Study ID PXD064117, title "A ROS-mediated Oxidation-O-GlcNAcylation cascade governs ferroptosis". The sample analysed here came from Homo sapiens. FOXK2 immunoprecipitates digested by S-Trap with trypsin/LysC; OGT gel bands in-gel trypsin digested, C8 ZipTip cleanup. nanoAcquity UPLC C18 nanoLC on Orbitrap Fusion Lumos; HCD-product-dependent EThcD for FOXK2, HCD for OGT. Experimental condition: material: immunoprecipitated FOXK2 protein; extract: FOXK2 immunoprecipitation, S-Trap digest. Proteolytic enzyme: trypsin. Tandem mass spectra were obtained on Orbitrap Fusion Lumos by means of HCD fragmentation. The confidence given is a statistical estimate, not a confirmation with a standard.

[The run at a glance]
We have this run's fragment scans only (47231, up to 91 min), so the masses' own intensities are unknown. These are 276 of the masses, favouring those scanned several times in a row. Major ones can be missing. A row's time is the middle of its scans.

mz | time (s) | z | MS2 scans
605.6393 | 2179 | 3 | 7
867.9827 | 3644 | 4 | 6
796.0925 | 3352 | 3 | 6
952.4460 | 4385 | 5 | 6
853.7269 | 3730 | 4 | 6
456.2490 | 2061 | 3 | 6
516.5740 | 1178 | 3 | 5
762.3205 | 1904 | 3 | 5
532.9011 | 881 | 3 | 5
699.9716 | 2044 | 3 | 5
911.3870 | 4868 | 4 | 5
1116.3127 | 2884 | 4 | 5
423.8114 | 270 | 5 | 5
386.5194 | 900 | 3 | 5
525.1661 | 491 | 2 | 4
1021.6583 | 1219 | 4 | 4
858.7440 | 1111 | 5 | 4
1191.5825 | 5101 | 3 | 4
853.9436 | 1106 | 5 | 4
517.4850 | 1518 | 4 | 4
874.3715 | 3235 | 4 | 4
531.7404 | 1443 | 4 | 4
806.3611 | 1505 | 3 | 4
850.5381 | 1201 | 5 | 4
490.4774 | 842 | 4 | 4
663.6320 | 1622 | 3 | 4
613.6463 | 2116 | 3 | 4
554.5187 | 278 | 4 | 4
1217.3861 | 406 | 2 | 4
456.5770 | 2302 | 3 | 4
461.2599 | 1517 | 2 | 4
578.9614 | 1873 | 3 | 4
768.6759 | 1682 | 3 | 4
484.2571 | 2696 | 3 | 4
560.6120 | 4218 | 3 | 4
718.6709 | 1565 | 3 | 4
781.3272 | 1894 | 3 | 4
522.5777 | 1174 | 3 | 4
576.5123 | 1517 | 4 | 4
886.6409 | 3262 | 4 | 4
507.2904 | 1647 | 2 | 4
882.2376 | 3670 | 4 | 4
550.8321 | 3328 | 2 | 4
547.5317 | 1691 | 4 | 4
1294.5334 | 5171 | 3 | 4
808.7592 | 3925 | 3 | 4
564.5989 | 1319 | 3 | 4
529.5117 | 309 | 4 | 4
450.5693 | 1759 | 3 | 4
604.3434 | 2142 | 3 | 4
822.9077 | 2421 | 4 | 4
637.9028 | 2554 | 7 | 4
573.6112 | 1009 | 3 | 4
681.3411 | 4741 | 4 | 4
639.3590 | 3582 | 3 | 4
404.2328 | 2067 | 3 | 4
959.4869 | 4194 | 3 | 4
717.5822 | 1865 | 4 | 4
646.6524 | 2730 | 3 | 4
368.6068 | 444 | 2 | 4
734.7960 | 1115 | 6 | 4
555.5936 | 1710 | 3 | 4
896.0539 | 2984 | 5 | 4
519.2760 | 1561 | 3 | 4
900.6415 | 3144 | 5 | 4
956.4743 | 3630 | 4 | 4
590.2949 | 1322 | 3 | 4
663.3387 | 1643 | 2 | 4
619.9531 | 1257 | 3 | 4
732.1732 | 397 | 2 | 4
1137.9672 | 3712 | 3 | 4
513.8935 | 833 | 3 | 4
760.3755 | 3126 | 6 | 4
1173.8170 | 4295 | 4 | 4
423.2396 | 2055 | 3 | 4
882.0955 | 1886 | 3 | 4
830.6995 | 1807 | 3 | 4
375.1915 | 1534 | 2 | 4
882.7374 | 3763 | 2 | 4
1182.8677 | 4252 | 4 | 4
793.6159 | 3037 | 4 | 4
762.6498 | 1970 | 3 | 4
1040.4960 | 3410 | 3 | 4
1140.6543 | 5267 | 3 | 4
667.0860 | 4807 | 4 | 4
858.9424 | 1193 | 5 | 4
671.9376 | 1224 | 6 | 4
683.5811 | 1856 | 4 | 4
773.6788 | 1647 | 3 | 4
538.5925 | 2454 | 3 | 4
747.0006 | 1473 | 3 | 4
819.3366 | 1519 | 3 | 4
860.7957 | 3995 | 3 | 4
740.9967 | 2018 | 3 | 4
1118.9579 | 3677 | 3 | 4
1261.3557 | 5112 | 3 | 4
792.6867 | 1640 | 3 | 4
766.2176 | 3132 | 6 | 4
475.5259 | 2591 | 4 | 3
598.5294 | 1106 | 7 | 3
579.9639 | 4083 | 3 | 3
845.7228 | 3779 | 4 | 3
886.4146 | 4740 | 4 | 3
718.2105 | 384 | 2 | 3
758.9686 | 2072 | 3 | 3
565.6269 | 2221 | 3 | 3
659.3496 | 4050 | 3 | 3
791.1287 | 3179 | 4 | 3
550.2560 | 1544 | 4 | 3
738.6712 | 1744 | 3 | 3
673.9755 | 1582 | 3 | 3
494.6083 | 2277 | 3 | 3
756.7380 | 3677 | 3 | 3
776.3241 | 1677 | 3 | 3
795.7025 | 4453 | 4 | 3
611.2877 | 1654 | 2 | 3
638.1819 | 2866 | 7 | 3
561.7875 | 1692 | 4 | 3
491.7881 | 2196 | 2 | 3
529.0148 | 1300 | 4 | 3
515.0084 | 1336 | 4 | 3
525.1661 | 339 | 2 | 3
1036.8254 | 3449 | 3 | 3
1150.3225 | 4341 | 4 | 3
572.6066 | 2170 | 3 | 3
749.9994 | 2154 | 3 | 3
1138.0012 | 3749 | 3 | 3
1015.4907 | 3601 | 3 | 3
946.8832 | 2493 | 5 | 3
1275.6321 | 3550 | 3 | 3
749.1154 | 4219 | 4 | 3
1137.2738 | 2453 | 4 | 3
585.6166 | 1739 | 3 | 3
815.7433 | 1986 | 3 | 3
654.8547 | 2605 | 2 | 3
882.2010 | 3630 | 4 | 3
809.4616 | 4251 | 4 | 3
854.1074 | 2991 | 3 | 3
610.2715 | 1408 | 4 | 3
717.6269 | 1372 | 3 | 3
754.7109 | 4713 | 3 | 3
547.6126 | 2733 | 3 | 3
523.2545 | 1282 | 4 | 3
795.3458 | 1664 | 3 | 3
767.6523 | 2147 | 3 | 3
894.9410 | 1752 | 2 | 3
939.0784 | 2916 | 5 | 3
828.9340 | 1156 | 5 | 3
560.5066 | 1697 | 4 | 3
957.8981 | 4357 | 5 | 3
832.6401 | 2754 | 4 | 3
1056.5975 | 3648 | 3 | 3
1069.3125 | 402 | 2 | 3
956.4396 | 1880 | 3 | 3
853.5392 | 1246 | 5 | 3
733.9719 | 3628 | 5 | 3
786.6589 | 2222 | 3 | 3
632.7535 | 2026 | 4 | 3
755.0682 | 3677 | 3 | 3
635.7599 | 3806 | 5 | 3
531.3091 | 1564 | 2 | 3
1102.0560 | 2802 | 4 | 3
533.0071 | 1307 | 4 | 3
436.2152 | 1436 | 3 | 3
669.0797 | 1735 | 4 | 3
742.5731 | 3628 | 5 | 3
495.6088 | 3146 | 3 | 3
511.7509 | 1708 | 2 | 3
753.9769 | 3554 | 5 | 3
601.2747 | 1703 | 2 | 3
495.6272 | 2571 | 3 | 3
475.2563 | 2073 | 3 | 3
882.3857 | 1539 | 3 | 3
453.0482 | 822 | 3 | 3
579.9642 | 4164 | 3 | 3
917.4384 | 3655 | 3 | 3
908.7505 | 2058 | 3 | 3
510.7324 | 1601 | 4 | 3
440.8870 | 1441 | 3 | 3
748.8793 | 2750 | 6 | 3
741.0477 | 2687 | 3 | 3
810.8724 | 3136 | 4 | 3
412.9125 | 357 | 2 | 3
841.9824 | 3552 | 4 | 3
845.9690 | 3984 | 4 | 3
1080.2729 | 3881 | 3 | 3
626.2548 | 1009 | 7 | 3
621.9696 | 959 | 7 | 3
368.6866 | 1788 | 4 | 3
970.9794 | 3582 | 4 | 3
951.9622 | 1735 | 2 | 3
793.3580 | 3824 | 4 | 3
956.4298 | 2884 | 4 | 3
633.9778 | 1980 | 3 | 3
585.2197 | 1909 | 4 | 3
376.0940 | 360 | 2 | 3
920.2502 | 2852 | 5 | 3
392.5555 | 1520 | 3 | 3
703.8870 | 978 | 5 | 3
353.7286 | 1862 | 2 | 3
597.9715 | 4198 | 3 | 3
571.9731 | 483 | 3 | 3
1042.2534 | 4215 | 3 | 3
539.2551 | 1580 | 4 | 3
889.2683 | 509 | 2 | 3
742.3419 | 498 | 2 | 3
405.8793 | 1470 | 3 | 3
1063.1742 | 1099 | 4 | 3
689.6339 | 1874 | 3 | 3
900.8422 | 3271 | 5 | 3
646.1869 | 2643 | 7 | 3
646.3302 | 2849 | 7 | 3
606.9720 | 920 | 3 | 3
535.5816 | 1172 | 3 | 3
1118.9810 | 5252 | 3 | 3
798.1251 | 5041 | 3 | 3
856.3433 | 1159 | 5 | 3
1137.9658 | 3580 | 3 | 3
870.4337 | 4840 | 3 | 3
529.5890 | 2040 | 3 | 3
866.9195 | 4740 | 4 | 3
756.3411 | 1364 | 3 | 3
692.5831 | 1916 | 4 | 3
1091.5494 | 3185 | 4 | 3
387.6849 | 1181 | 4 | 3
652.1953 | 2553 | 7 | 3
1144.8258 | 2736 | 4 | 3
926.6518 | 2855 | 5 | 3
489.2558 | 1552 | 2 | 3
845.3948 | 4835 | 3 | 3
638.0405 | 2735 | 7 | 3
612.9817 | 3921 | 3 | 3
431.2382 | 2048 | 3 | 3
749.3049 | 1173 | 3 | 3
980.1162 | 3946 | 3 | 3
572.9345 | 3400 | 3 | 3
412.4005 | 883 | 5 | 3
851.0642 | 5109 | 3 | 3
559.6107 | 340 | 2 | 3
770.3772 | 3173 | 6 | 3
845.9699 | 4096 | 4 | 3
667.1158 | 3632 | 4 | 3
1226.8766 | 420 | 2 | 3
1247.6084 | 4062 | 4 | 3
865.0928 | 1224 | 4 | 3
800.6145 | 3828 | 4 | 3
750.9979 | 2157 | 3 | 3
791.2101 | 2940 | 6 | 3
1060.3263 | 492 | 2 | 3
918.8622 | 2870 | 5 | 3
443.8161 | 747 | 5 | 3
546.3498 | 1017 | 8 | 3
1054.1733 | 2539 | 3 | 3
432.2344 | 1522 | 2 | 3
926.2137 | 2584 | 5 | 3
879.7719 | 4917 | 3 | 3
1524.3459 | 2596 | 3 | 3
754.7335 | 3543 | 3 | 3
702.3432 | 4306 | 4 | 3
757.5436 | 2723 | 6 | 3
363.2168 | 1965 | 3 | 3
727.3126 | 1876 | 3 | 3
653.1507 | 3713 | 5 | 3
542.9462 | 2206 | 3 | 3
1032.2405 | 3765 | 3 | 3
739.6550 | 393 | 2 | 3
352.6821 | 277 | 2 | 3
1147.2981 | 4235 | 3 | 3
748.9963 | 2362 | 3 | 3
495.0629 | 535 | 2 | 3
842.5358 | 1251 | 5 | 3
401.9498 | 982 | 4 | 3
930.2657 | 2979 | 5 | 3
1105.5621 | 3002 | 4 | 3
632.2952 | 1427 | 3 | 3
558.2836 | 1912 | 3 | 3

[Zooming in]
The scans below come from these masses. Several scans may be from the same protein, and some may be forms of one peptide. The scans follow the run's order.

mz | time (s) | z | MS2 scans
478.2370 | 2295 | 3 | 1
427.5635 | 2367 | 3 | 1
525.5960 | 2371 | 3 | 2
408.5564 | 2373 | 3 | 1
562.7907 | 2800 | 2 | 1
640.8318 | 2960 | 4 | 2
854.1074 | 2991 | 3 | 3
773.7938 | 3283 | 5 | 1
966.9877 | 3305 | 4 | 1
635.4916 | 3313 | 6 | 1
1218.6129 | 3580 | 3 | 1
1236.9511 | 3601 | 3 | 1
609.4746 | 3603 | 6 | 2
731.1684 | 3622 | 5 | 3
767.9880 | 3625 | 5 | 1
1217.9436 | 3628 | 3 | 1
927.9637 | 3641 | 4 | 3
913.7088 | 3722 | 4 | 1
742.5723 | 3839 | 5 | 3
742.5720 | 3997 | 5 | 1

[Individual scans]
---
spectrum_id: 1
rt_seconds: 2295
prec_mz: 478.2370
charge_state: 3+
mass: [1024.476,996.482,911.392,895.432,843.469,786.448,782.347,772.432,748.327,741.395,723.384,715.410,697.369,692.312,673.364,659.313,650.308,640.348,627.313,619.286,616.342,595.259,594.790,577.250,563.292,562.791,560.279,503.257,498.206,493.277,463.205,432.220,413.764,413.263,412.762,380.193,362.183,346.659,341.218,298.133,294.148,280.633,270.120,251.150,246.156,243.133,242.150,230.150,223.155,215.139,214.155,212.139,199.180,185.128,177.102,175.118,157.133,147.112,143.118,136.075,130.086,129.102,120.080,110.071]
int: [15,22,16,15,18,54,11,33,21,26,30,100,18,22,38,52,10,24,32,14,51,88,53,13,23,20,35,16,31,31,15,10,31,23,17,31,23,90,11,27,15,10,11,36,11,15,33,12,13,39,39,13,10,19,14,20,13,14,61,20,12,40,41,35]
First choice: HLEIFTPPGGGGHGG
Assignment confidence: high
From: Forkhead box protein K2 (FOXK2, Q01167)
Assigned peaks: {"270.120": "y3", "498.206": "y7", "595.259": "y8", "298.133": "y8++", "692.312": "y9", "346.659": "y9++", "251.150": "b2", "380.193": "b3", "493.277": "b4", "640.348": "b5", "741.395": "b6", "362.183": "b3-H2O", "723.384": "b6-H2O", "223.155": "a2", "463.205": "int(PGGGGH)", "110.071": "imm(H)", "120.080": "imm(F)"}

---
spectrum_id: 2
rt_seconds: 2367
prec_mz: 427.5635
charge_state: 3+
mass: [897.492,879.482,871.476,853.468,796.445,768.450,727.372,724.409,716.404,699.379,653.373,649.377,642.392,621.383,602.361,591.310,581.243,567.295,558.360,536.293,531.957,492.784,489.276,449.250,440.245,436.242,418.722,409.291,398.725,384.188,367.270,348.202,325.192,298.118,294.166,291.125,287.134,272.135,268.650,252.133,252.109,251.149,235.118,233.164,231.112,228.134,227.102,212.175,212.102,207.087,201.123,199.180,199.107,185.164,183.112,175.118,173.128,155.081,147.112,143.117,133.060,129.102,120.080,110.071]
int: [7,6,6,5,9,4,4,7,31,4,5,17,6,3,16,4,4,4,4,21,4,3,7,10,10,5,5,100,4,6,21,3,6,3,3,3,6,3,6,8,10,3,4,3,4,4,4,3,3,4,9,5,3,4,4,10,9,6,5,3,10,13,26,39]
First choice: RHLEIFTPPGGG
Assignment confidence: high
From: Forkhead box protein K2 (FOXK2, Q01167)
Assigned peaks: {"133.060": "y2", "287.134": "y4", "384.188": "y5", "294.166": "b2", "536.293": "b4", "268.650": "b4++", "649.377": "b5", "325.192": "b5++", "796.445": "b6", "398.725": "b6++", "897.492": "b7", "449.250": "b7++", "727.372": "y8-H2O", "879.482": "b7-H2O", "440.245": "b7-H2O++", "621.383": "a5", "768.450": "a6", "212.102": "int(PGG)", "252.133": "int(PPG)", "110.071": "imm(H)", "120.080": "imm(F)"}

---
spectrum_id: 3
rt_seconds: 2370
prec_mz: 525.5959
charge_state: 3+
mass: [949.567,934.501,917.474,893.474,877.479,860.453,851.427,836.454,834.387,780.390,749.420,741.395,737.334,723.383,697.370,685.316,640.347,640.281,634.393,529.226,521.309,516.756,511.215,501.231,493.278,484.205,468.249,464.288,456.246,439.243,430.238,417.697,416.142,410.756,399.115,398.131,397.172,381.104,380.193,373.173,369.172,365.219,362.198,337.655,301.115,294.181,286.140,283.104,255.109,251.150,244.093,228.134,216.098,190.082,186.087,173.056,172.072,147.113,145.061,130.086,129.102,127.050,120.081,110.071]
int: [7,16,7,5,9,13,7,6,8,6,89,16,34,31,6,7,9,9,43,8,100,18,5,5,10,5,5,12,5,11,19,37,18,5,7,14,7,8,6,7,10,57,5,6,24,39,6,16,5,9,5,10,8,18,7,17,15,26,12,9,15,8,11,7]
Compared with scan 1, the neutral mass is about 142.08 Da heavier. The peaks in common include that scan's b2, b3, b4, b5 and b6. Shifted by that mass, divided by the ion's charge: scan 1's y7 to 640.281 (y9 here), y8 to 737.334 (y10 here), y8++ to 369.172 (y10++ here), y9 to 834.387 (y11 here), y9++ to 417.697 (y11++ here).
First choice: HLEIFTPPGGGGHGGAA
Assignment confidence: fairly high
From: Forkhead box protein K2 (FOXK2, Q01167)
Assigned peaks: {"640.281": "y9", "737.334": "y10", "369.172": "y10++", "834.387": "y11", "417.697": "y11++", "251.150": "b2", "380.193": "b3", "493.278": "b4", "640.347": "b5", "741.395": "b6", "468.249": "b8++", "723.383": "b6-H2O", "362.198": "b6-H2O++", "172.072": "int(GGG)", "186.087": "int(GGA)", "110.071": "imm(H)", "120.081": "imm(F)"}

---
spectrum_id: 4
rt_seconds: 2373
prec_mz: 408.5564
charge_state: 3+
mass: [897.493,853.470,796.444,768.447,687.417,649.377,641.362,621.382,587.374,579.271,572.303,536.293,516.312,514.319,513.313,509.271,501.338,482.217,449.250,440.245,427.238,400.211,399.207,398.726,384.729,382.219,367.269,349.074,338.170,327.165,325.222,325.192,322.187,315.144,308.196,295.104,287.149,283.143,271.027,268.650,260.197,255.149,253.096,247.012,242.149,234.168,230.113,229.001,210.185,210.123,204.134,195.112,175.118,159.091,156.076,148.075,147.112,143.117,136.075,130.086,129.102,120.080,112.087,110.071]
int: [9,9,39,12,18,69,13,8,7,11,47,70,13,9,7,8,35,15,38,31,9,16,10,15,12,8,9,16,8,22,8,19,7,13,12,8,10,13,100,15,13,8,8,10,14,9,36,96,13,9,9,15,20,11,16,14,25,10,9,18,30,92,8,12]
Compared with scan 2, the neutral mass is about 57.02 Da lighter. Recurring here: that scan's b4, b4++, b5, b5++, b6, b6++, b7 and b7++. Shifted by that mass: scan 2's y4 to 230.113 (y3 here), y5 to 327.165 (y4 here).
First choice: RHLEIFTPPGG
Assignment confidence: high
From: Forkhead box protein K2 (FOXK2, Q01167)
Assigned peaks: {"230.113": "y3", "327.165": "y4", "536.293": "b4", "268.650": "b4++", "649.377": "b5", "325.192": "b5++", "796.444": "b6", "398.726": "b6++", "897.493": "b7", "449.250": "b7++", "440.245": "b7-H2O++", "621.382": "a5", "768.447": "a6", "110.071": "imm(H)", "112.087": "imm(R-NH3)", "120.080": "imm(F)"}

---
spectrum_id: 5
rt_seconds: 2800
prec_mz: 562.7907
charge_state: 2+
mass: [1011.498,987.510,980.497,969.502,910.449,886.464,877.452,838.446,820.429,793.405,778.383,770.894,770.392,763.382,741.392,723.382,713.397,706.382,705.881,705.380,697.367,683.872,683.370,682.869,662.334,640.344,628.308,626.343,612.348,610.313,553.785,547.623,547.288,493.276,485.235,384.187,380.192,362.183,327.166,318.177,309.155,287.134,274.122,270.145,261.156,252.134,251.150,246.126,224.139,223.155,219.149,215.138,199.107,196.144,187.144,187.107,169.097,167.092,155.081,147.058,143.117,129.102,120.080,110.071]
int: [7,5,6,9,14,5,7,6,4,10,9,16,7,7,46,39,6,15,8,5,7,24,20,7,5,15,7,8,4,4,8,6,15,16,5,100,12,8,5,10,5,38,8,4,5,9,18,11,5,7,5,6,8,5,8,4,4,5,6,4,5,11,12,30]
Relative to scan 2, this peptide measures about 156.10 Da lighter. Shared peaks include scan 2's y4 and y5. Shifted by that mass: scan 2's b4 to 380.192 (b3 here), b5 to 493.276 (b4 here), b6 to 640.344 (b5 here), b7 to 741.392 (b6 here).
First choice: HLEIFTPPGGG
Assignment confidence: high
From: Forkhead box protein K2 (FOXK2, Q01167)
Assigned peaks: {"287.134": "y4", "384.187": "y5", "485.235": "y6", "987.510": "y10", "251.150": "b2", "380.192": "b3", "493.276": "b4", "640.344": "b5", "741.392": "b6", "838.446": "b7", "969.502": "y10-H2O", "362.183": "b3-H2O", "723.382": "b6-H2O", "820.429": "b7-H2O", "223.155": "a2", "612.348": "a5", "713.397": "a6", "553.785": "prec-H2O++", "155.081": "int(PG)", "199.107": "int(TP)", "252.134": "int(PPG)", "309.155": "int(PPGG)", "110.071": "imm(H)", "120.080": "imm(F)"}

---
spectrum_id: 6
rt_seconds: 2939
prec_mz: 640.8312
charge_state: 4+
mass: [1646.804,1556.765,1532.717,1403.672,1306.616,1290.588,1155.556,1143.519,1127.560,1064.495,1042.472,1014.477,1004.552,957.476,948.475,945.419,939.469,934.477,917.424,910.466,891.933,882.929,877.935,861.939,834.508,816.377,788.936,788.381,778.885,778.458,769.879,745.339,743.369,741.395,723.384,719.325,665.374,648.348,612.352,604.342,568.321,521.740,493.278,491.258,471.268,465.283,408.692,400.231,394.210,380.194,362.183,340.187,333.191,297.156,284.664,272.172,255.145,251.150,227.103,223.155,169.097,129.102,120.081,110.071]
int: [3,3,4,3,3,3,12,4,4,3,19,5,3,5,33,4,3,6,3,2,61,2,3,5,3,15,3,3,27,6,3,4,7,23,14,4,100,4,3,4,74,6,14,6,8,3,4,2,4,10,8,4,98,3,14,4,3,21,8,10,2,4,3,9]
Compared with scan 3, this peptide measures about 985.53 Da heavier. Shared peaks include that scan's b2, b3, b4 and b6. Shifted by that mass, divided by the ion's charge: that scan's y10++ to 861.939 (y19++ here), y11++ to 910.466 (y20++ here).
First choice: HLEIFTPPGGGGHGGAAPELPPAQPR
Assignment confidence: high
From: Forkhead box protein K2 (FOXK2, Q01167)
Assigned peaks: {"272.172": "y2", "400.231": "y3", "471.268": "y4", "568.321": "y5", "284.664": "y5++", "665.374": "y6", "333.191": "y6++", "778.458": "y7", "1004.552": "y9", "861.939": "y19++", "910.466": "y20++", "251.150": "b2", "380.194": "b3", "493.278": "b4", "741.395": "b6", "743.369": "b16++", "1556.765": "b17", "778.885": "b17++", "891.933": "b19++", "948.475": "b20++", "255.145": "y2-NH3", "648.348": "y6-NH3", "362.183": "b3-H2O", "723.384": "b6-H2O", "769.879": "b17-H2O++", "882.929": "b19-H2O++", "939.469": "b20-H2O++", "223.155": "a2", "465.283": "a4", "169.097": "int(AP)", "227.103": "int(PE)", "297.156": "int(PAQ)", "340.187": "int(PEL)", "394.210": "int(PPAQ)", "110.071": "imm(H)", "120.081": "imm(F)"}

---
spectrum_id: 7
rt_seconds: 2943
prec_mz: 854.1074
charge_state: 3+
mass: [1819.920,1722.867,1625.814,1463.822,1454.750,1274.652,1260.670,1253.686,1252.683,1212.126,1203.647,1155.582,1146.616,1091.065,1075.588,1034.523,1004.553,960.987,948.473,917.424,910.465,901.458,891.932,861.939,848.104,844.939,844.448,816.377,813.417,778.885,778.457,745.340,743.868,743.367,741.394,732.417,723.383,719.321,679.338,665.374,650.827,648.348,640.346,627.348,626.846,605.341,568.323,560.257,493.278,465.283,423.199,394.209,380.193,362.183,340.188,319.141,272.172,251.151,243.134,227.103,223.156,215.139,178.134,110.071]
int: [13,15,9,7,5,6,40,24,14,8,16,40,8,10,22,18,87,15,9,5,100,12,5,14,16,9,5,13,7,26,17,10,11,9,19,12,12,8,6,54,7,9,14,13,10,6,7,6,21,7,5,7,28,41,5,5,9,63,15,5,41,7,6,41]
Same neutral mass as scan 6, in a different charge state and at about the same time. The peaks in common include scan 6's b20++, y2, y5, y6, y7, y9, y19++ and y20++.
First choice: HLEIFTPPGGGGHGGAAPELPPAQPR
Assignment confidence: high
From: Forkhead box protein K2 (FOXK2, Q01167)
Assigned peaks: {"272.172": "y2", "568.323": "y5", "665.374": "y6", "778.457": "y7", "1004.553": "y9", "1075.588": "y10", "1203.647": "y12", "1260.670": "y13", "1454.750": "y15", "1625.814": "y18", "813.417": "y18++", "1722.867": "y19", "861.939": "y19++", "1819.920": "y20", "910.465": "y20++", "960.987": "y21++", "1034.523": "y22++", "1091.065": "y23++", "1155.582": "y24++", "1212.126": "y25++", "251.151": "b2", "380.193": "b3", "493.278": "b4", "640.346": "b5", "741.394": "b6", "650.827": "b13++", "679.338": "b14++", "743.367": "b16++", "778.885": "b17++", "891.932": "b19++", "948.473": "b20++", "648.348": "y6-NH3", "901.458": "y20-H2O++", "362.183": "b3-H2O", "723.383": "b6-H2O", "223.156": "a2", "465.283": "a4", "848.104": "prec-H2O+++", "215.139": "int(LE-CO)", "227.103": "int(PE)", "243.134": "int(LE)", "340.188": "int(PEL)", "394.209": "int(PPAQ)", "423.199": "int(PPGGGG)", "110.071": "imm(H)", "743.868": "b16++ isotope"}

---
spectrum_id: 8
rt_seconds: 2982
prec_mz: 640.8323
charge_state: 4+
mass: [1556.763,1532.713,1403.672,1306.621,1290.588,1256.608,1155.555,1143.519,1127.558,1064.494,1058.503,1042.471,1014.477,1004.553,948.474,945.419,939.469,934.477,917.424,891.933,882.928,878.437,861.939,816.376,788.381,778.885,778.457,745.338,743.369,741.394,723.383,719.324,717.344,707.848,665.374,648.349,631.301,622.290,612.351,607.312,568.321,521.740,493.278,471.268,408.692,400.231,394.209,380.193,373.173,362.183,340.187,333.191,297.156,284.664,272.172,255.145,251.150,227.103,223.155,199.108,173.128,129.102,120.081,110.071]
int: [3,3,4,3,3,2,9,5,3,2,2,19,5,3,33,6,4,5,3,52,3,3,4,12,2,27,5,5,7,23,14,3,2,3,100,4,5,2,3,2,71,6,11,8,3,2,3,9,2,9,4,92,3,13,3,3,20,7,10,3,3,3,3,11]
Same neutral mass as scan 7, in a different charge state. Shared peaks include scan 7's b19++, b20++, y2, y5, y6, y7, y9 and y19++.
First choice: HLEIFTPPGGGGHGGAAPELPPAQPR
Assignment confidence: high
From: Forkhead box protein K2 (FOXK2, Q01167)
Assigned peaks: {"272.172": "y2", "400.231": "y3", "471.268": "y4", "568.321": "y5", "284.664": "y5++", "665.374": "y6", "333.191": "y6++", "778.457": "y7", "1004.553": "y9", "861.939": "y19++", "607.312": "y20+++", "251.150": "b2", "380.193": "b3", "493.278": "b4", "741.394": "b6", "707.848": "b15++", "743.369": "b16++", "1556.763": "b17", "778.885": "b17++", "891.933": "b19++", "948.474": "b20++", "255.145": "y2-NH3", "648.349": "y6-NH3", "362.183": "b3-H2O", "723.383": "b6-H2O", "882.928": "b19-H2O++", "939.469": "b20-H2O++", "223.155": "a2", "199.108": "int(TP)", "227.103": "int(PE)", "297.156": "int(PAQ)", "340.187": "int(PEL)", "394.209": "int(PPAQ)", "110.071": "imm(H)", "120.081": "imm(F)"}

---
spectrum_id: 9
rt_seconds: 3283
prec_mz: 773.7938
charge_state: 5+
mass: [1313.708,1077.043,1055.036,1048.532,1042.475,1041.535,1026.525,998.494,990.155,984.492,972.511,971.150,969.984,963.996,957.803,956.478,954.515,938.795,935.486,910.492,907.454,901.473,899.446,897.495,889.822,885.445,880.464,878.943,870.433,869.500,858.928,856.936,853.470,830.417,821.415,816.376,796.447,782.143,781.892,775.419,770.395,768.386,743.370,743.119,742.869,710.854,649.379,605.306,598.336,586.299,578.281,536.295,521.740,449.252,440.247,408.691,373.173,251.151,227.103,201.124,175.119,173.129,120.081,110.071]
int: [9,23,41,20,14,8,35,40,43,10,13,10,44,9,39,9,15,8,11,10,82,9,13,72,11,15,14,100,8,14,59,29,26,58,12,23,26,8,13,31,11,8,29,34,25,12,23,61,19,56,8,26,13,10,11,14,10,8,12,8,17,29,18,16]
First choice: none found

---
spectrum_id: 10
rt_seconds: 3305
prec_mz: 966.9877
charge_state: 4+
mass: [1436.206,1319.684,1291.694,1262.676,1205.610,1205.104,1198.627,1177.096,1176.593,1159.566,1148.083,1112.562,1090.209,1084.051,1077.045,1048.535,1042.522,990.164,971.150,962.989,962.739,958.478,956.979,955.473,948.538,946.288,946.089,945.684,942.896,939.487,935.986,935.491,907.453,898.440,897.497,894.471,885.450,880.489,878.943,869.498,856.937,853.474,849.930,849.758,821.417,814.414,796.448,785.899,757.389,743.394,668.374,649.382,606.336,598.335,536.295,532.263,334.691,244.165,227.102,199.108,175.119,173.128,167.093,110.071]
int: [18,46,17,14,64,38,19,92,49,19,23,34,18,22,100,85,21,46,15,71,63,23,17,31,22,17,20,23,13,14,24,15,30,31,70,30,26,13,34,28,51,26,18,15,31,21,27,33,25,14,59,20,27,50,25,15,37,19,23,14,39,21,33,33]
First choice: RHLEIFTPPGGGGH[Carbamidomethyl]GGAAPELPPAQPRPDAGGDFYLR
Assignment confidence: very low
Next best: RHLEIFTPPGGGGHGGAAPE[Carbamidomethyl]LPPAQPRPDAGGDFYLR - very low
The peaks do not settle the modification site.
From: Forkhead box protein K2 (FOXK2, Q01167), if the peptide is right
Assigned peaks for the first candidate: {"175.119": "y1", "598.335": "y4", "898.440": "y8", "878.943": "y16++", "935.491": "y17++", "1048.535": "y19++", "1084.051": "y20++", "1148.083": "y22++", "1176.593": "y23++", "1436.206": "y29++", "990.164": "y30+++", "536.295": "b4", "649.382": "b5", "796.448": "b6", "897.497": "b7", "1262.676": "b12", "1319.684": "b13", "757.389": "b14++", "785.899": "b15++", "814.414": "b16++", "849.930": "b17++", "885.450": "b18++", "821.417": "y15-H2O++", "869.498": "a7", "1291.694": "a13", "962.739": "prec-NH3++++", "199.108": "int(TP)", "227.102": "int(PE)", "110.071": "imm(H)", "935.986": "y17++ isotope", "962.989": "prec-NH3++++ isotope", "1177.096": "y23++ isotope"}

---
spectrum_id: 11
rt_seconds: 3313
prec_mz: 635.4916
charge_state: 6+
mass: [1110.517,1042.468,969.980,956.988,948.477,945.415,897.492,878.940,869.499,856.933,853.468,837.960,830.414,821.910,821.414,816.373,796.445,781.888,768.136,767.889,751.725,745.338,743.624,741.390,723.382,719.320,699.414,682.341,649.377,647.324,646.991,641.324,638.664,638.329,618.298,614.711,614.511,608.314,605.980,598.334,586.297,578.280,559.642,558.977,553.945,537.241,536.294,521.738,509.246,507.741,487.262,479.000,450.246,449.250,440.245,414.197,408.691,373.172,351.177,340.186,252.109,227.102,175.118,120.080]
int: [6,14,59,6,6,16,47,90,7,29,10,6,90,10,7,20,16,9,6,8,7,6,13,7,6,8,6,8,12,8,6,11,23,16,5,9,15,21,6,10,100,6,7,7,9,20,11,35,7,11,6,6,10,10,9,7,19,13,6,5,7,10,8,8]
Compared with scan 2, this peptide measures about 2527.24 Da heavier. Recurring here: that scan's b4, b5, b6, b7 and b7++.
First choice: RHLEIFTPPGGGGHGGAAPELPPAQPRPDAGGDFYLR
Assignment confidence: fairly high
From: Forkhead box protein K2 (FOXK2, Q01167)
Assigned peaks: {"175.118": "y1", "598.334": "y4", "1110.517": "y10", "682.341": "y12++", "781.888": "y14++", "830.414": "y15++", "553.945": "y15+++", "878.940": "y16++", "586.297": "y16+++", "536.294": "b4", "649.377": "b5", "796.445": "b6", "897.492": "b7", "449.250": "b7++", "821.414": "b17++", "856.933": "b18++", "969.980": "b20++", "646.991": "b20+++", "440.245": "b7-H2O++", "869.499": "a7", "227.102": "int(PE)", "252.109": "int(GGH)", "340.186": "int(PEL)", "120.080": "imm(F)", "647.324": "b20+++ isotope", "821.910": "b17++ isotope"}

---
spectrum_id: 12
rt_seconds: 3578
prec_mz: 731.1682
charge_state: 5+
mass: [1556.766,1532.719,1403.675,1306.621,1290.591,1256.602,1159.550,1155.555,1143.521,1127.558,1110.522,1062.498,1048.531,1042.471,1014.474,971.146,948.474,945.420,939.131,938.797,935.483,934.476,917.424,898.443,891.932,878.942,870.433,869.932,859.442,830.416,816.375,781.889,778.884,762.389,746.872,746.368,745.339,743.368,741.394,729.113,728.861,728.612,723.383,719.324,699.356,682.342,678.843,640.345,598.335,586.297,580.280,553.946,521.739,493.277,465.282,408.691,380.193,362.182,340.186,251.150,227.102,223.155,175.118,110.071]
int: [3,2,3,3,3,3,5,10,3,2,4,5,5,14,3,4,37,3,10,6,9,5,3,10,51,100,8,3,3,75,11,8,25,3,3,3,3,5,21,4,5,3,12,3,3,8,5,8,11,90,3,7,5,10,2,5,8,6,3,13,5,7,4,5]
Relative to scan 11, the neutral mass is about 156.10 Da lighter. Shared peaks include that scan's y4, y10, y12++, y14++, y15++, y15+++, y16++ and y16+++. Shifted by that mass, divided by the ion's charge: that scan's b4 to 380.193 (b3 here), b5 to 493.277 (b4 here), b6 to 640.345 (b5 here), b7 to 741.394 (b6 here), b17++ to 743.368 (b16++ here).
First choice: HLEIFTPPGGGGHGGAAPELPPAQPRPDAGGDFYLR
Assignment confidence: high
From: Forkhead box protein K2 (FOXK2, Q01167)
Assigned peaks: {"175.118": "y1", "598.335": "y4", "898.443": "y8", "1110.522": "y10", "682.342": "y12++", "746.368": "y13++", "781.889": "y14++", "830.416": "y15++", "553.946": "y15+++", "878.942": "y16++", "586.297": "y16+++", "1048.531": "y19++", "699.356": "y19+++", "938.797": "y29+++", "971.146": "y30+++", "251.150": "b2", "380.193": "b3", "493.277": "b4", "640.345": "b5", "741.394": "b6", "743.368": "b16++", "1556.766": "b17", "778.884": "b17++", "891.932": "b19++", "948.474": "b20++", "869.932": "y16-H2O++", "870.433": "y16-NH3++", "362.182": "b3-H2O", "723.383": "b6-H2O", "223.155": "a2", "465.282": "a4", "227.102": "int(PE)", "340.186": "int(PEL)", "110.071": "imm(H)", "746.872": "y13++ isotope", "939.131": "y29+++ isotope"}

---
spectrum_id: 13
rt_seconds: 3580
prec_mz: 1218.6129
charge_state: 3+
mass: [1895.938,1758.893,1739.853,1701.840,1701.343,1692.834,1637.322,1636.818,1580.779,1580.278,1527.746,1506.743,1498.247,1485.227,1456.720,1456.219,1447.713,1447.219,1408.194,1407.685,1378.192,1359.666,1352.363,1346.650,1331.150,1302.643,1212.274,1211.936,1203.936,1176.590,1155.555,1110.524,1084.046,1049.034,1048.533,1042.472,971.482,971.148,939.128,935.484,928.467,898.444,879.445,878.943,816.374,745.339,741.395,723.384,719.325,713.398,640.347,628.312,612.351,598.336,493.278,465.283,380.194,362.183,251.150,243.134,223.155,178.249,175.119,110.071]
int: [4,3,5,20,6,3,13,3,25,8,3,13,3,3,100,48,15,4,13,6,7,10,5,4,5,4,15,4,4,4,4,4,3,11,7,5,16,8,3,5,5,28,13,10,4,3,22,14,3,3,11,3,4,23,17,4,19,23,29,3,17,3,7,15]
First choice: HLEIFTPPGGGGHGGAAPELPPAQPRPDAGGDFYLR via the M+2 peak
Assignment confidence: fairly high
From: Forkhead box protein K2 (FOXK2, Q01167)
Assigned peaks: {"175.119": "y1", "598.336": "y4", "898.444": "y8", "1110.524": "y10", "878.943": "y16++", "1048.533": "y19++", "1084.046": "y20++", "1176.590": "y23++", "1407.685": "y29++", "1456.219": "y30++", "1506.743": "y31++", "1580.278": "y32++", "1636.818": "y33++", "1701.343": "y34++", "251.150": "b2", "380.194": "b3", "493.278": "b4", "640.347": "b5", "741.395": "b6", "1895.938": "b20", "1527.746": "b32++", "1346.650": "y12-NH3", "1739.853": "y16-NH3", "1447.219": "y30-H2O++", "1447.713": "y30-NH3++", "1692.834": "y34-NH3++", "362.183": "b3-H2O", "723.384": "b6-H2O", "223.155": "a2", "465.283": "a4", "612.351": "a5", "713.398": "a6", "1211.936": "prec-H2O+++", "1212.274": "prec-NH3+++", "243.134": "int(LE)", "110.071": "imm(H)", "879.445": "y16++ isotope", "1049.034": "y19++ isotope", "1408.194": "y29++ isotope", "1456.720": "y30++ isotope", "1580.779": "y32++ isotope", "1637.322": "y33++ isotope", "1701.840": "y34++ isotope"}

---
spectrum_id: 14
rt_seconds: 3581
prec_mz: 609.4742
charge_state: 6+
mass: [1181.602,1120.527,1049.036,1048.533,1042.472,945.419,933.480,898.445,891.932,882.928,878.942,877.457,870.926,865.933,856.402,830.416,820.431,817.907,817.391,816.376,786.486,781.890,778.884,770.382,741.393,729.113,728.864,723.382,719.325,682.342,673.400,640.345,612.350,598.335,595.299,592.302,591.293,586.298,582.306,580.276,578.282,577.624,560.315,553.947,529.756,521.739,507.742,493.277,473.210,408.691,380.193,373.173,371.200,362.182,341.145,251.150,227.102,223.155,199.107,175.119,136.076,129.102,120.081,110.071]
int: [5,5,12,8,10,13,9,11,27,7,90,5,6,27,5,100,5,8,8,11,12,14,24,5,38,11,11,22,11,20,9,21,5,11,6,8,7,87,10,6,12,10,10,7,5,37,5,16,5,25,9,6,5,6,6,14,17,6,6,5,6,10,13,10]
The same neutral mass as scan 12, at another charge and at about the same time. The peaks in common include scan 12's y8, y12++, y14++, y15++, y15+++, y16++, y16+++ and y19++.
First choice: HLEIFTPPGGGGHGGAAPELPPAQPRPDAGGDFYLR
Assignment confidence: fairly high
From: Forkhead box protein K2 (FOXK2, Q01167)
Assigned peaks: {"175.119": "y1", "598.335": "y4", "770.382": "y6", "898.445": "y8", "682.342": "y12++", "781.890": "y14++", "830.416": "y15++", "553.947": "y15+++", "878.942": "y16++", "586.298": "y16+++", "1048.533": "y19++", "251.150": "b2", "380.193": "b3", "493.277": "b4", "640.345": "b5", "741.393": "b6", "371.200": "b6++", "778.884": "b17++", "891.932": "b19++", "362.182": "b3-H2O", "723.382": "b6-H2O", "820.431": "b7-H2O", "882.928": "b19-H2O++", "223.155": "a2", "612.350": "a5", "199.107": "int(TP)", "227.102": "int(PE)", "341.145": "int(PDAG)", "110.071": "imm(H)", "120.081": "imm(F)", "136.076": "imm(Y)", "1049.036": "y19++ isotope"}

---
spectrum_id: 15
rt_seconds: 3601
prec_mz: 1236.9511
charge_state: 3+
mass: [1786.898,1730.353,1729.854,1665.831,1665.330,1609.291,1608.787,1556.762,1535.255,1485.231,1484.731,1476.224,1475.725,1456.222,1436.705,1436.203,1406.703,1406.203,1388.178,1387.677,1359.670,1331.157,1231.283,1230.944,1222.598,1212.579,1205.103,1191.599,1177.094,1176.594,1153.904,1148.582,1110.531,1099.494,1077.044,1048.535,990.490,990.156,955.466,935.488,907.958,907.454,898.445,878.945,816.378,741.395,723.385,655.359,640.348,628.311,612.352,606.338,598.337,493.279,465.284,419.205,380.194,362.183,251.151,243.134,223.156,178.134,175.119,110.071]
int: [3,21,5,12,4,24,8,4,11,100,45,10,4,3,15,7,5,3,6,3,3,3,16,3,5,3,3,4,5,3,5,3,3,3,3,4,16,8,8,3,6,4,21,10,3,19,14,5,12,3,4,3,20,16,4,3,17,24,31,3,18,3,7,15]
First choice: HLEIFTPPGGGGHGGAAPE[Carbamidomethyl]LPPAQPRPDAGGDFYLR
Assignment confidence: very low
From: Forkhead box protein K2 (FOXK2, Q01167), if the peptide is right
Assigned peaks: {"175.119": "y1", "598.337": "y4", "898.445": "y8", "1110.531": "y10", "878.945": "y16++", "1077.044": "y19++", "1176.594": "y22++", "1205.103": "y23++", "1387.677": "y28++", "1436.203": "y29++", "1484.731": "y30++", "1535.255": "y31++", "1608.787": "y32++", "1665.330": "y33++", "1729.854": "y34++", "251.151": "b2", "380.194": "b3", "493.279": "b4", "640.348": "b5", "741.395": "b6", "1556.762": "b17", "1406.203": "b28++", "1475.725": "y30-H2O++", "1476.224": "y30-NH3++", "362.183": "b3-H2O", "723.385": "b6-H2O", "223.156": "a2", "465.284": "a4", "612.352": "a5", "1230.944": "prec-H2O+++", "1231.283": "prec-NH3+++", "243.134": "int(LE)", "110.071": "imm(H)", "1177.094": "y22++ isotope", "1388.178": "y28++ isotope", "1406.703": "b28++ isotope", "1436.705": "y29++ isotope", "1485.231": "y30++ isotope", "1609.291": "y32++ isotope", "1665.831": "y33++ isotope", "1730.353": "y34++ isotope"}

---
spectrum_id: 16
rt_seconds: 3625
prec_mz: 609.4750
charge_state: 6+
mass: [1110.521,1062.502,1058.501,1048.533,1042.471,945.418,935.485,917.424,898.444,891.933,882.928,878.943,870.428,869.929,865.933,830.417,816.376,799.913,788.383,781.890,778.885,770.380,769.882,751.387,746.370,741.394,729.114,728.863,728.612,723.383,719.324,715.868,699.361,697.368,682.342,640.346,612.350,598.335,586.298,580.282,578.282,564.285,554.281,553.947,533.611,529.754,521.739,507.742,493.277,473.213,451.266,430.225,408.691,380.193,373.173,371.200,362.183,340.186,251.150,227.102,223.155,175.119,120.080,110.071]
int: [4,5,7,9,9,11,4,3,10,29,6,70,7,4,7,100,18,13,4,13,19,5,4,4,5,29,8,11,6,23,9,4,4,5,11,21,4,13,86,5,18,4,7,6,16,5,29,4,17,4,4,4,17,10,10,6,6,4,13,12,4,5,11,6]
Same neutral mass as scan 12, at another charge. The peaks in common include scan 12's y13++, y14++, y15++, y15+++, y16++, y16+++, y19++ and y19+++.
First choice: HLEIFTPPGGGGHGGAAPELPPAQPRPDAGGDFYLR
Assignment confidence: high
From: Forkhead box protein K2 (FOXK2, Q01167)
Assigned peaks: {"175.119": "y1", "451.266": "y3", "598.335": "y4", "770.380": "y6", "898.444": "y8", "1110.521": "y10", "682.342": "y12++", "746.370": "y13++", "781.890": "y14++", "830.417": "y15++", "553.947": "y15+++", "878.943": "y16++", "586.298": "y16+++", "1048.533": "y19++", "699.361": "y19+++", "251.150": "b2", "380.193": "b3", "493.277": "b4", "640.346": "b5", "741.394": "b6", "371.200": "b6++", "778.885": "b17++", "891.933": "b19++", "870.428": "y16-NH3++", "362.183": "b3-H2O", "723.383": "b6-H2O", "769.882": "b17-H2O++", "882.928": "b19-H2O++", "223.155": "a2", "612.350": "a5", "227.102": "int(PE)", "340.186": "int(PEL)", "110.071": "imm(H)", "120.080": "imm(F)", "554.281": "y15+++ isotope"}

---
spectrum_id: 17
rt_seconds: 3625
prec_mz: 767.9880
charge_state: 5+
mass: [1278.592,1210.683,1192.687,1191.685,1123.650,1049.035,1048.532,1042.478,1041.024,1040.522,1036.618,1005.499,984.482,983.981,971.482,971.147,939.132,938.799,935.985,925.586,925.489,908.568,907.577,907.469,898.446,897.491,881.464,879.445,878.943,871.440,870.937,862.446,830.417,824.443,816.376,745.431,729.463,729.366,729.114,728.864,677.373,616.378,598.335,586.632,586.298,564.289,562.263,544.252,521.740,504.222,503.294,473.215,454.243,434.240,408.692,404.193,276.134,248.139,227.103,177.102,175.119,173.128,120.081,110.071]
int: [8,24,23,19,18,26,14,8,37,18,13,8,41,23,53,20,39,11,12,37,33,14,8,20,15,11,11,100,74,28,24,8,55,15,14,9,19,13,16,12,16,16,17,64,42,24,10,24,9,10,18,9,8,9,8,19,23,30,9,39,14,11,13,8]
First choice: no confident match

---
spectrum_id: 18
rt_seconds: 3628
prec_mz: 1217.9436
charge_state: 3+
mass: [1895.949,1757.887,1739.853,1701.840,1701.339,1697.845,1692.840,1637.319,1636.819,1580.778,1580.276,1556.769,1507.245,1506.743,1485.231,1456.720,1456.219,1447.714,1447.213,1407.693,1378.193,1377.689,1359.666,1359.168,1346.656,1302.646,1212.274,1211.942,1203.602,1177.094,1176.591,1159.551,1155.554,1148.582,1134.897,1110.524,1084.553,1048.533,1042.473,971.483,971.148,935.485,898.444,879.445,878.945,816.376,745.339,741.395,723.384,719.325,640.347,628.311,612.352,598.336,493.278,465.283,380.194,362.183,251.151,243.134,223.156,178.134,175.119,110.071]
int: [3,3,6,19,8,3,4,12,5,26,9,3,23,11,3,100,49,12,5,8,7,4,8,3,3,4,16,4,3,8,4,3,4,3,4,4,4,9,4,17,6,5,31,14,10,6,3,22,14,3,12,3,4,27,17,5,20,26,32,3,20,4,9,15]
The same neutral mass as scan 16, at another charge and at about the same time. Recurring here: scan 16's b5, b6, y1, y4, y8, y10, y16++ and y19++.
First choice: HLEIFTPPGGGGHGGAAPELPPAQPRPDAGGDFYLR
Assignment confidence: fairly high
From: Forkhead box protein K2 (FOXK2, Q01167)
Assigned peaks: {"175.119": "y1", "598.336": "y4", "898.444": "y8", "1110.524": "y10", "878.945": "y16++", "1048.533": "y19++", "1176.591": "y23++", "1359.168": "y28++", "1407.693": "y29++", "1456.219": "y30++", "1506.743": "y31++", "1580.276": "y32++", "1636.819": "y33++", "1701.339": "y34++", "1757.887": "y35++", "251.151": "b2", "380.194": "b3", "493.278": "b4", "640.347": "b5", "741.395": "b6", "1556.769": "b17", "1895.949": "b20", "1377.689": "b28++", "1346.656": "y12-NH3", "1739.853": "y16-NH3", "1447.213": "y30-H2O++", "1447.714": "y30-NH3++", "1692.840": "y34-NH3++", "362.183": "b3-H2O", "723.384": "b6-H2O", "223.156": "a2", "465.283": "a4", "612.352": "a5", "1211.942": "prec-H2O+++", "1212.274": "prec-NH3+++", "243.134": "int(LE)", "110.071": "imm(H)", "879.445": "y16++ isotope", "1177.094": "y23++ isotope", "1359.666": "y28++ isotope", "1378.193": "b28++ isotope", "1456.720": "y30++ isotope", "1507.245": "y31++ isotope", "1580.778": "y32++ isotope", "1637.319": "y33++ isotope", "1701.840": "y34++ isotope"}

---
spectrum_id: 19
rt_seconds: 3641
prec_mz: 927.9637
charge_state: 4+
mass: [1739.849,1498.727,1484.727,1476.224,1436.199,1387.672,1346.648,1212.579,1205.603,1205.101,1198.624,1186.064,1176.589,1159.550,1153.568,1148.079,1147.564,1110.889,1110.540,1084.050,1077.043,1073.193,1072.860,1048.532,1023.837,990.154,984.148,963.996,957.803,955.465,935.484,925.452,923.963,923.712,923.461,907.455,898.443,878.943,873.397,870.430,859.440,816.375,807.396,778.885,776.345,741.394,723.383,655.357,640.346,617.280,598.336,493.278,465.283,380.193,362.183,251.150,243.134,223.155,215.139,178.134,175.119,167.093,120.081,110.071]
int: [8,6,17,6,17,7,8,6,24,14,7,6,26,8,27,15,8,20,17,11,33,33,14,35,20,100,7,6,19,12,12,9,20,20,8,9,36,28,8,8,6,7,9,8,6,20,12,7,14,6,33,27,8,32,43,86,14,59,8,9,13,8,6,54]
First choice: unidentified

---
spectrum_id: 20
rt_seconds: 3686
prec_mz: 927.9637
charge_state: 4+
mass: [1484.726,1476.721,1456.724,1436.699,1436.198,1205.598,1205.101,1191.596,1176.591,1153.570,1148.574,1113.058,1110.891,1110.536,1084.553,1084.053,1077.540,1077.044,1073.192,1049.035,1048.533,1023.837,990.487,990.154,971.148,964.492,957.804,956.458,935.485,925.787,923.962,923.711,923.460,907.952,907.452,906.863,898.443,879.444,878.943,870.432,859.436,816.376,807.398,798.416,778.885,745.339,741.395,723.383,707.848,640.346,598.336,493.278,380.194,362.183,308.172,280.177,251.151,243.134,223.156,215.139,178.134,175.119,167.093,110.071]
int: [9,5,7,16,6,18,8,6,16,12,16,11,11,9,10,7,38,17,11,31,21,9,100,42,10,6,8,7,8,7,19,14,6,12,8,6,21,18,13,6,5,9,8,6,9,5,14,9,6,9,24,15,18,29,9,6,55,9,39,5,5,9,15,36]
First choice: HLEIFTPPGGGGH[Carbamidomethyl]GGAAPELPPAQPRPDAGGDFYLR
Assignment confidence: very low
Next best: HLEIFTPPGGGGHGGAAPE[Carbamidomethyl]LPPAQPRPDAGGDFYLR - very low
The peaks do not settle the modification site.
From: Forkhead box protein K2 (FOXK2, Q01167), if the peptide is right
Assigned peaks for the first candidate: {"175.119": "y1", "598.336": "y4", "898.443": "y8", "878.943": "y16++", "1048.533": "y19++", "1084.053": "y20++", "1176.591": "y23++", "1436.198": "y29++", "957.804": "y29+++", "1484.726": "y30++", "990.154": "y30+++", "1023.837": "y31+++", "1153.570": "y34+++", "251.151": "b2", "380.194": "b3", "493.278": "b4", "640.346": "b5", "741.395": "b6", "707.848": "b14++", "807.398": "b17++", "870.432": "y16-NH3++", "362.183": "b3-H2O", "723.383": "b6-H2O", "223.156": "a2", "923.460": "prec-H2O++++", "923.711": "prec-NH3++++", "215.139": "int(LE-CO)", "243.134": "int(LE)", "110.071": "imm(H)", "879.444": "y16++ isotope", "923.962": "prec-NH3++++ isotope", "990.487": "y30+++ isotope", "1049.035": "y19++ isotope", "1084.553": "y20++ isotope", "1436.699": "y29++ isotope"}

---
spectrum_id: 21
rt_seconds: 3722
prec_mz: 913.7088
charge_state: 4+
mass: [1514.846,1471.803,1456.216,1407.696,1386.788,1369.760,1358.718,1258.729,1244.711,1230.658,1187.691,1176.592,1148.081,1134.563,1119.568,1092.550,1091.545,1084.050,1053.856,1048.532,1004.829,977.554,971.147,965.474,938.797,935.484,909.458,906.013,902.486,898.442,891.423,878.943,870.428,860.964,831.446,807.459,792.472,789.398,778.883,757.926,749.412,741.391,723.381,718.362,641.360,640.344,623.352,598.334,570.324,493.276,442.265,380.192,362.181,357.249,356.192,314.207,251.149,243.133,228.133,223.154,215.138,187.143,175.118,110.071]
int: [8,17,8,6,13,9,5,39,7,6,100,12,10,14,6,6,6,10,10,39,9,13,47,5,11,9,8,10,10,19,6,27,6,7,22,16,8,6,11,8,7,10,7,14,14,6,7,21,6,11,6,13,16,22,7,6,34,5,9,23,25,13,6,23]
Same neutral mass as scan 16, at another charge, but 2 min later. Shared peaks include that scan's b5, b6, b17++, y1, y4, y8, y16++ and y19++.
First choice: HLEIFTPPGGGGHGGAAPELPPAQPRPDAGGDFYLR
Assignment confidence: fairly high
From: Forkhead box protein K2 (FOXK2, Q01167)
Assigned peaks: {"175.118": "y1", "598.334": "y4", "898.442": "y8", "878.943": "y16++", "1048.532": "y19++", "1084.050": "y20++", "1119.568": "y21++", "1148.081": "y22++", "1176.592": "y23++", "1407.696": "y29++", "938.797": "y29+++", "1456.216": "y30++", "971.147": "y30+++", "1004.829": "y31+++", "1053.856": "y32+++", "1091.545": "y33+++", "1134.563": "y34+++", "251.149": "b2", "380.192": "b3", "493.276": "b4", "640.344": "b5", "741.391": "b6", "778.883": "b17++", "870.428": "y16-NH3++", "362.181": "b3-H2O", "723.381": "b6-H2O", "223.154": "a2", "909.458": "prec-NH3++++", "215.138": "int(LE-CO)", "243.133": "int(LE)", "110.071": "imm(H)"}

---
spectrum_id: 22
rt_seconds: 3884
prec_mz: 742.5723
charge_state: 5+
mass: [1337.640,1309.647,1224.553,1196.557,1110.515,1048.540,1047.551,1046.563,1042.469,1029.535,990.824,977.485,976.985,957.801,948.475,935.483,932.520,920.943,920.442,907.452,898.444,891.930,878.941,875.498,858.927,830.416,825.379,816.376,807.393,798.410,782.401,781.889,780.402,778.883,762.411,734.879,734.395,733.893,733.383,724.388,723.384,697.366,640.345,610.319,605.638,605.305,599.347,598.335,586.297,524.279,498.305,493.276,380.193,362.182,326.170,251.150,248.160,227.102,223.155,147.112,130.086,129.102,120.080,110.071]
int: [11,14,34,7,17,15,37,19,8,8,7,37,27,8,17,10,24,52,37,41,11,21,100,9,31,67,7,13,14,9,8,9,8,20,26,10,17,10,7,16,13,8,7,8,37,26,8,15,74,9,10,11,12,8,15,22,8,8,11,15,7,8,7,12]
First choice: none found

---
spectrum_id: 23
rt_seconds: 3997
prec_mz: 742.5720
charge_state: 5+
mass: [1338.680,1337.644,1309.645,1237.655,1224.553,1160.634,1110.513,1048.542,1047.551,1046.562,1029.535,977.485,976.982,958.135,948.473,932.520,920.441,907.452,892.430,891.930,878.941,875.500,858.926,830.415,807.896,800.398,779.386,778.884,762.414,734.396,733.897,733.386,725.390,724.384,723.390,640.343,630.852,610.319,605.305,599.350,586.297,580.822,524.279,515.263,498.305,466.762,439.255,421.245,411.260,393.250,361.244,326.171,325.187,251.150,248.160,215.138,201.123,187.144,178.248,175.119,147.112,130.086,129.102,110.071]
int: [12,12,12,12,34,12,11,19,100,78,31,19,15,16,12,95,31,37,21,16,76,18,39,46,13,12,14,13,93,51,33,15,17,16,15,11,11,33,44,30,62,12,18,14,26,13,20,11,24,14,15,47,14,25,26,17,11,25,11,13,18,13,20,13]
First choice: HLEIFTPPGGGGHGGAAPE[Carbamidomethyl]LPPAQPRPDAGGDFYLR
Assignment confidence: very low
Next best: HLEIFTPPGGGGH[Carbamidomethyl]GGAAPELPPAQPRPDAGGDFYLR - very low
The peaks do not settle the modification site.
From: Forkhead box protein K2 (FOXK2, Q01167), if the peptide is right
Assigned peaks for the first candidate: {"175.119": "y1", "1110.513": "y10", "830.415": "y15++", "878.941": "y16++", "586.297": "y16+++", "251.150": "b2", "640.343": "b5", "778.884": "b17++", "920.441": "b19++", "976.982": "b20++", "110.071": "imm(H)", "779.386": "b17++ isotope", "977.485": "b20++ isotope"}

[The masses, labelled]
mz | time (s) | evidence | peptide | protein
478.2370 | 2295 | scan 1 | HLEIFTPPGGGGHGG | FOXK2
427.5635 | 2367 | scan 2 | RHLEIFTPPGGG | FOXK2
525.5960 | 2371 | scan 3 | HLEIFTPPGGGGHGGAA | FOXK2
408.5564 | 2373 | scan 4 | RHLEIFTPPGG | FOXK2
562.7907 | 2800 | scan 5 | HLEIFTPPGGG | FOXK2
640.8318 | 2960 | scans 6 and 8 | HLEIFTPPGGGGHGGAAPELPPAQPR | FOXK2
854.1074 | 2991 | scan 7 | HLEIFTPPGGGGHGGAAPELPPAQPR | FOXK2
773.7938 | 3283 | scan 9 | unknown | -
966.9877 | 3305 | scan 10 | RHLEIFTPPGGGGH[Carbamidomethyl]GGAAPELPPAQPRPDAGGDFYLR (only a guess) | FOXK2, if the peptide is right
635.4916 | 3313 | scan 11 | RHLEIFTPPGGGGHGGAAPELPPAQPRPDAGGDFYLR | FOXK2
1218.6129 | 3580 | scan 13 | HLEIFTPPGGGGHGGAAPELPPAQPRPDAGGDFYLR via the M+2 peak | FOXK2
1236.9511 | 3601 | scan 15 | HLEIFTPPGGGGHGGAAPE[Carbamidomethyl]LPPAQPRPDAGGDFYLR (only a guess) | FOXK2, if the peptide is right
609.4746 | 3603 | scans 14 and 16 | HLEIFTPPGGGGHGGAAPELPPAQPRPDAGGDFYLR | FOXK2
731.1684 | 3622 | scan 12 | HLEIFTPPGGGGHGGAAPELPPAQPRPDAGGDFYLR | FOXK2
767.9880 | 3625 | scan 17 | unknown | -
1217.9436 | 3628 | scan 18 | HLEIFTPPGGGGHGGAAPELPPAQPRPDAGGDFYLR | FOXK2
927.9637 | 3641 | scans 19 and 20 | HLEIFTPPGGGGH[Carbamidomethyl]GGAAPELPPAQPRPDAGGDFYLR (only a guess) | FOXK2, if the peptide is right
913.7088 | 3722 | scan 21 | HLEIFTPPGGGGHGGAAPELPPAQPRPDAGGDFYLR | FOXK2
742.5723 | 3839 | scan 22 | unknown | -
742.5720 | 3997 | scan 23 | HLEIFTPPGGGGHGGAAPE[Carbamidomethyl]LPPAQPRPDAGGDFYLR (only a guess) | FOXK2, if the peptide is right

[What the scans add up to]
- Scans 1, 2, 3, 4, 5, 6, 7, 8, 11, 12, 13, 14, 16, 18 and 21: 8 peptides of Forkhead box protein K2 (FOXK2, Q01167). These scans cover residues 78-114 of its 660 residues. Scans 10, 15, 20 and 23 may belong here too.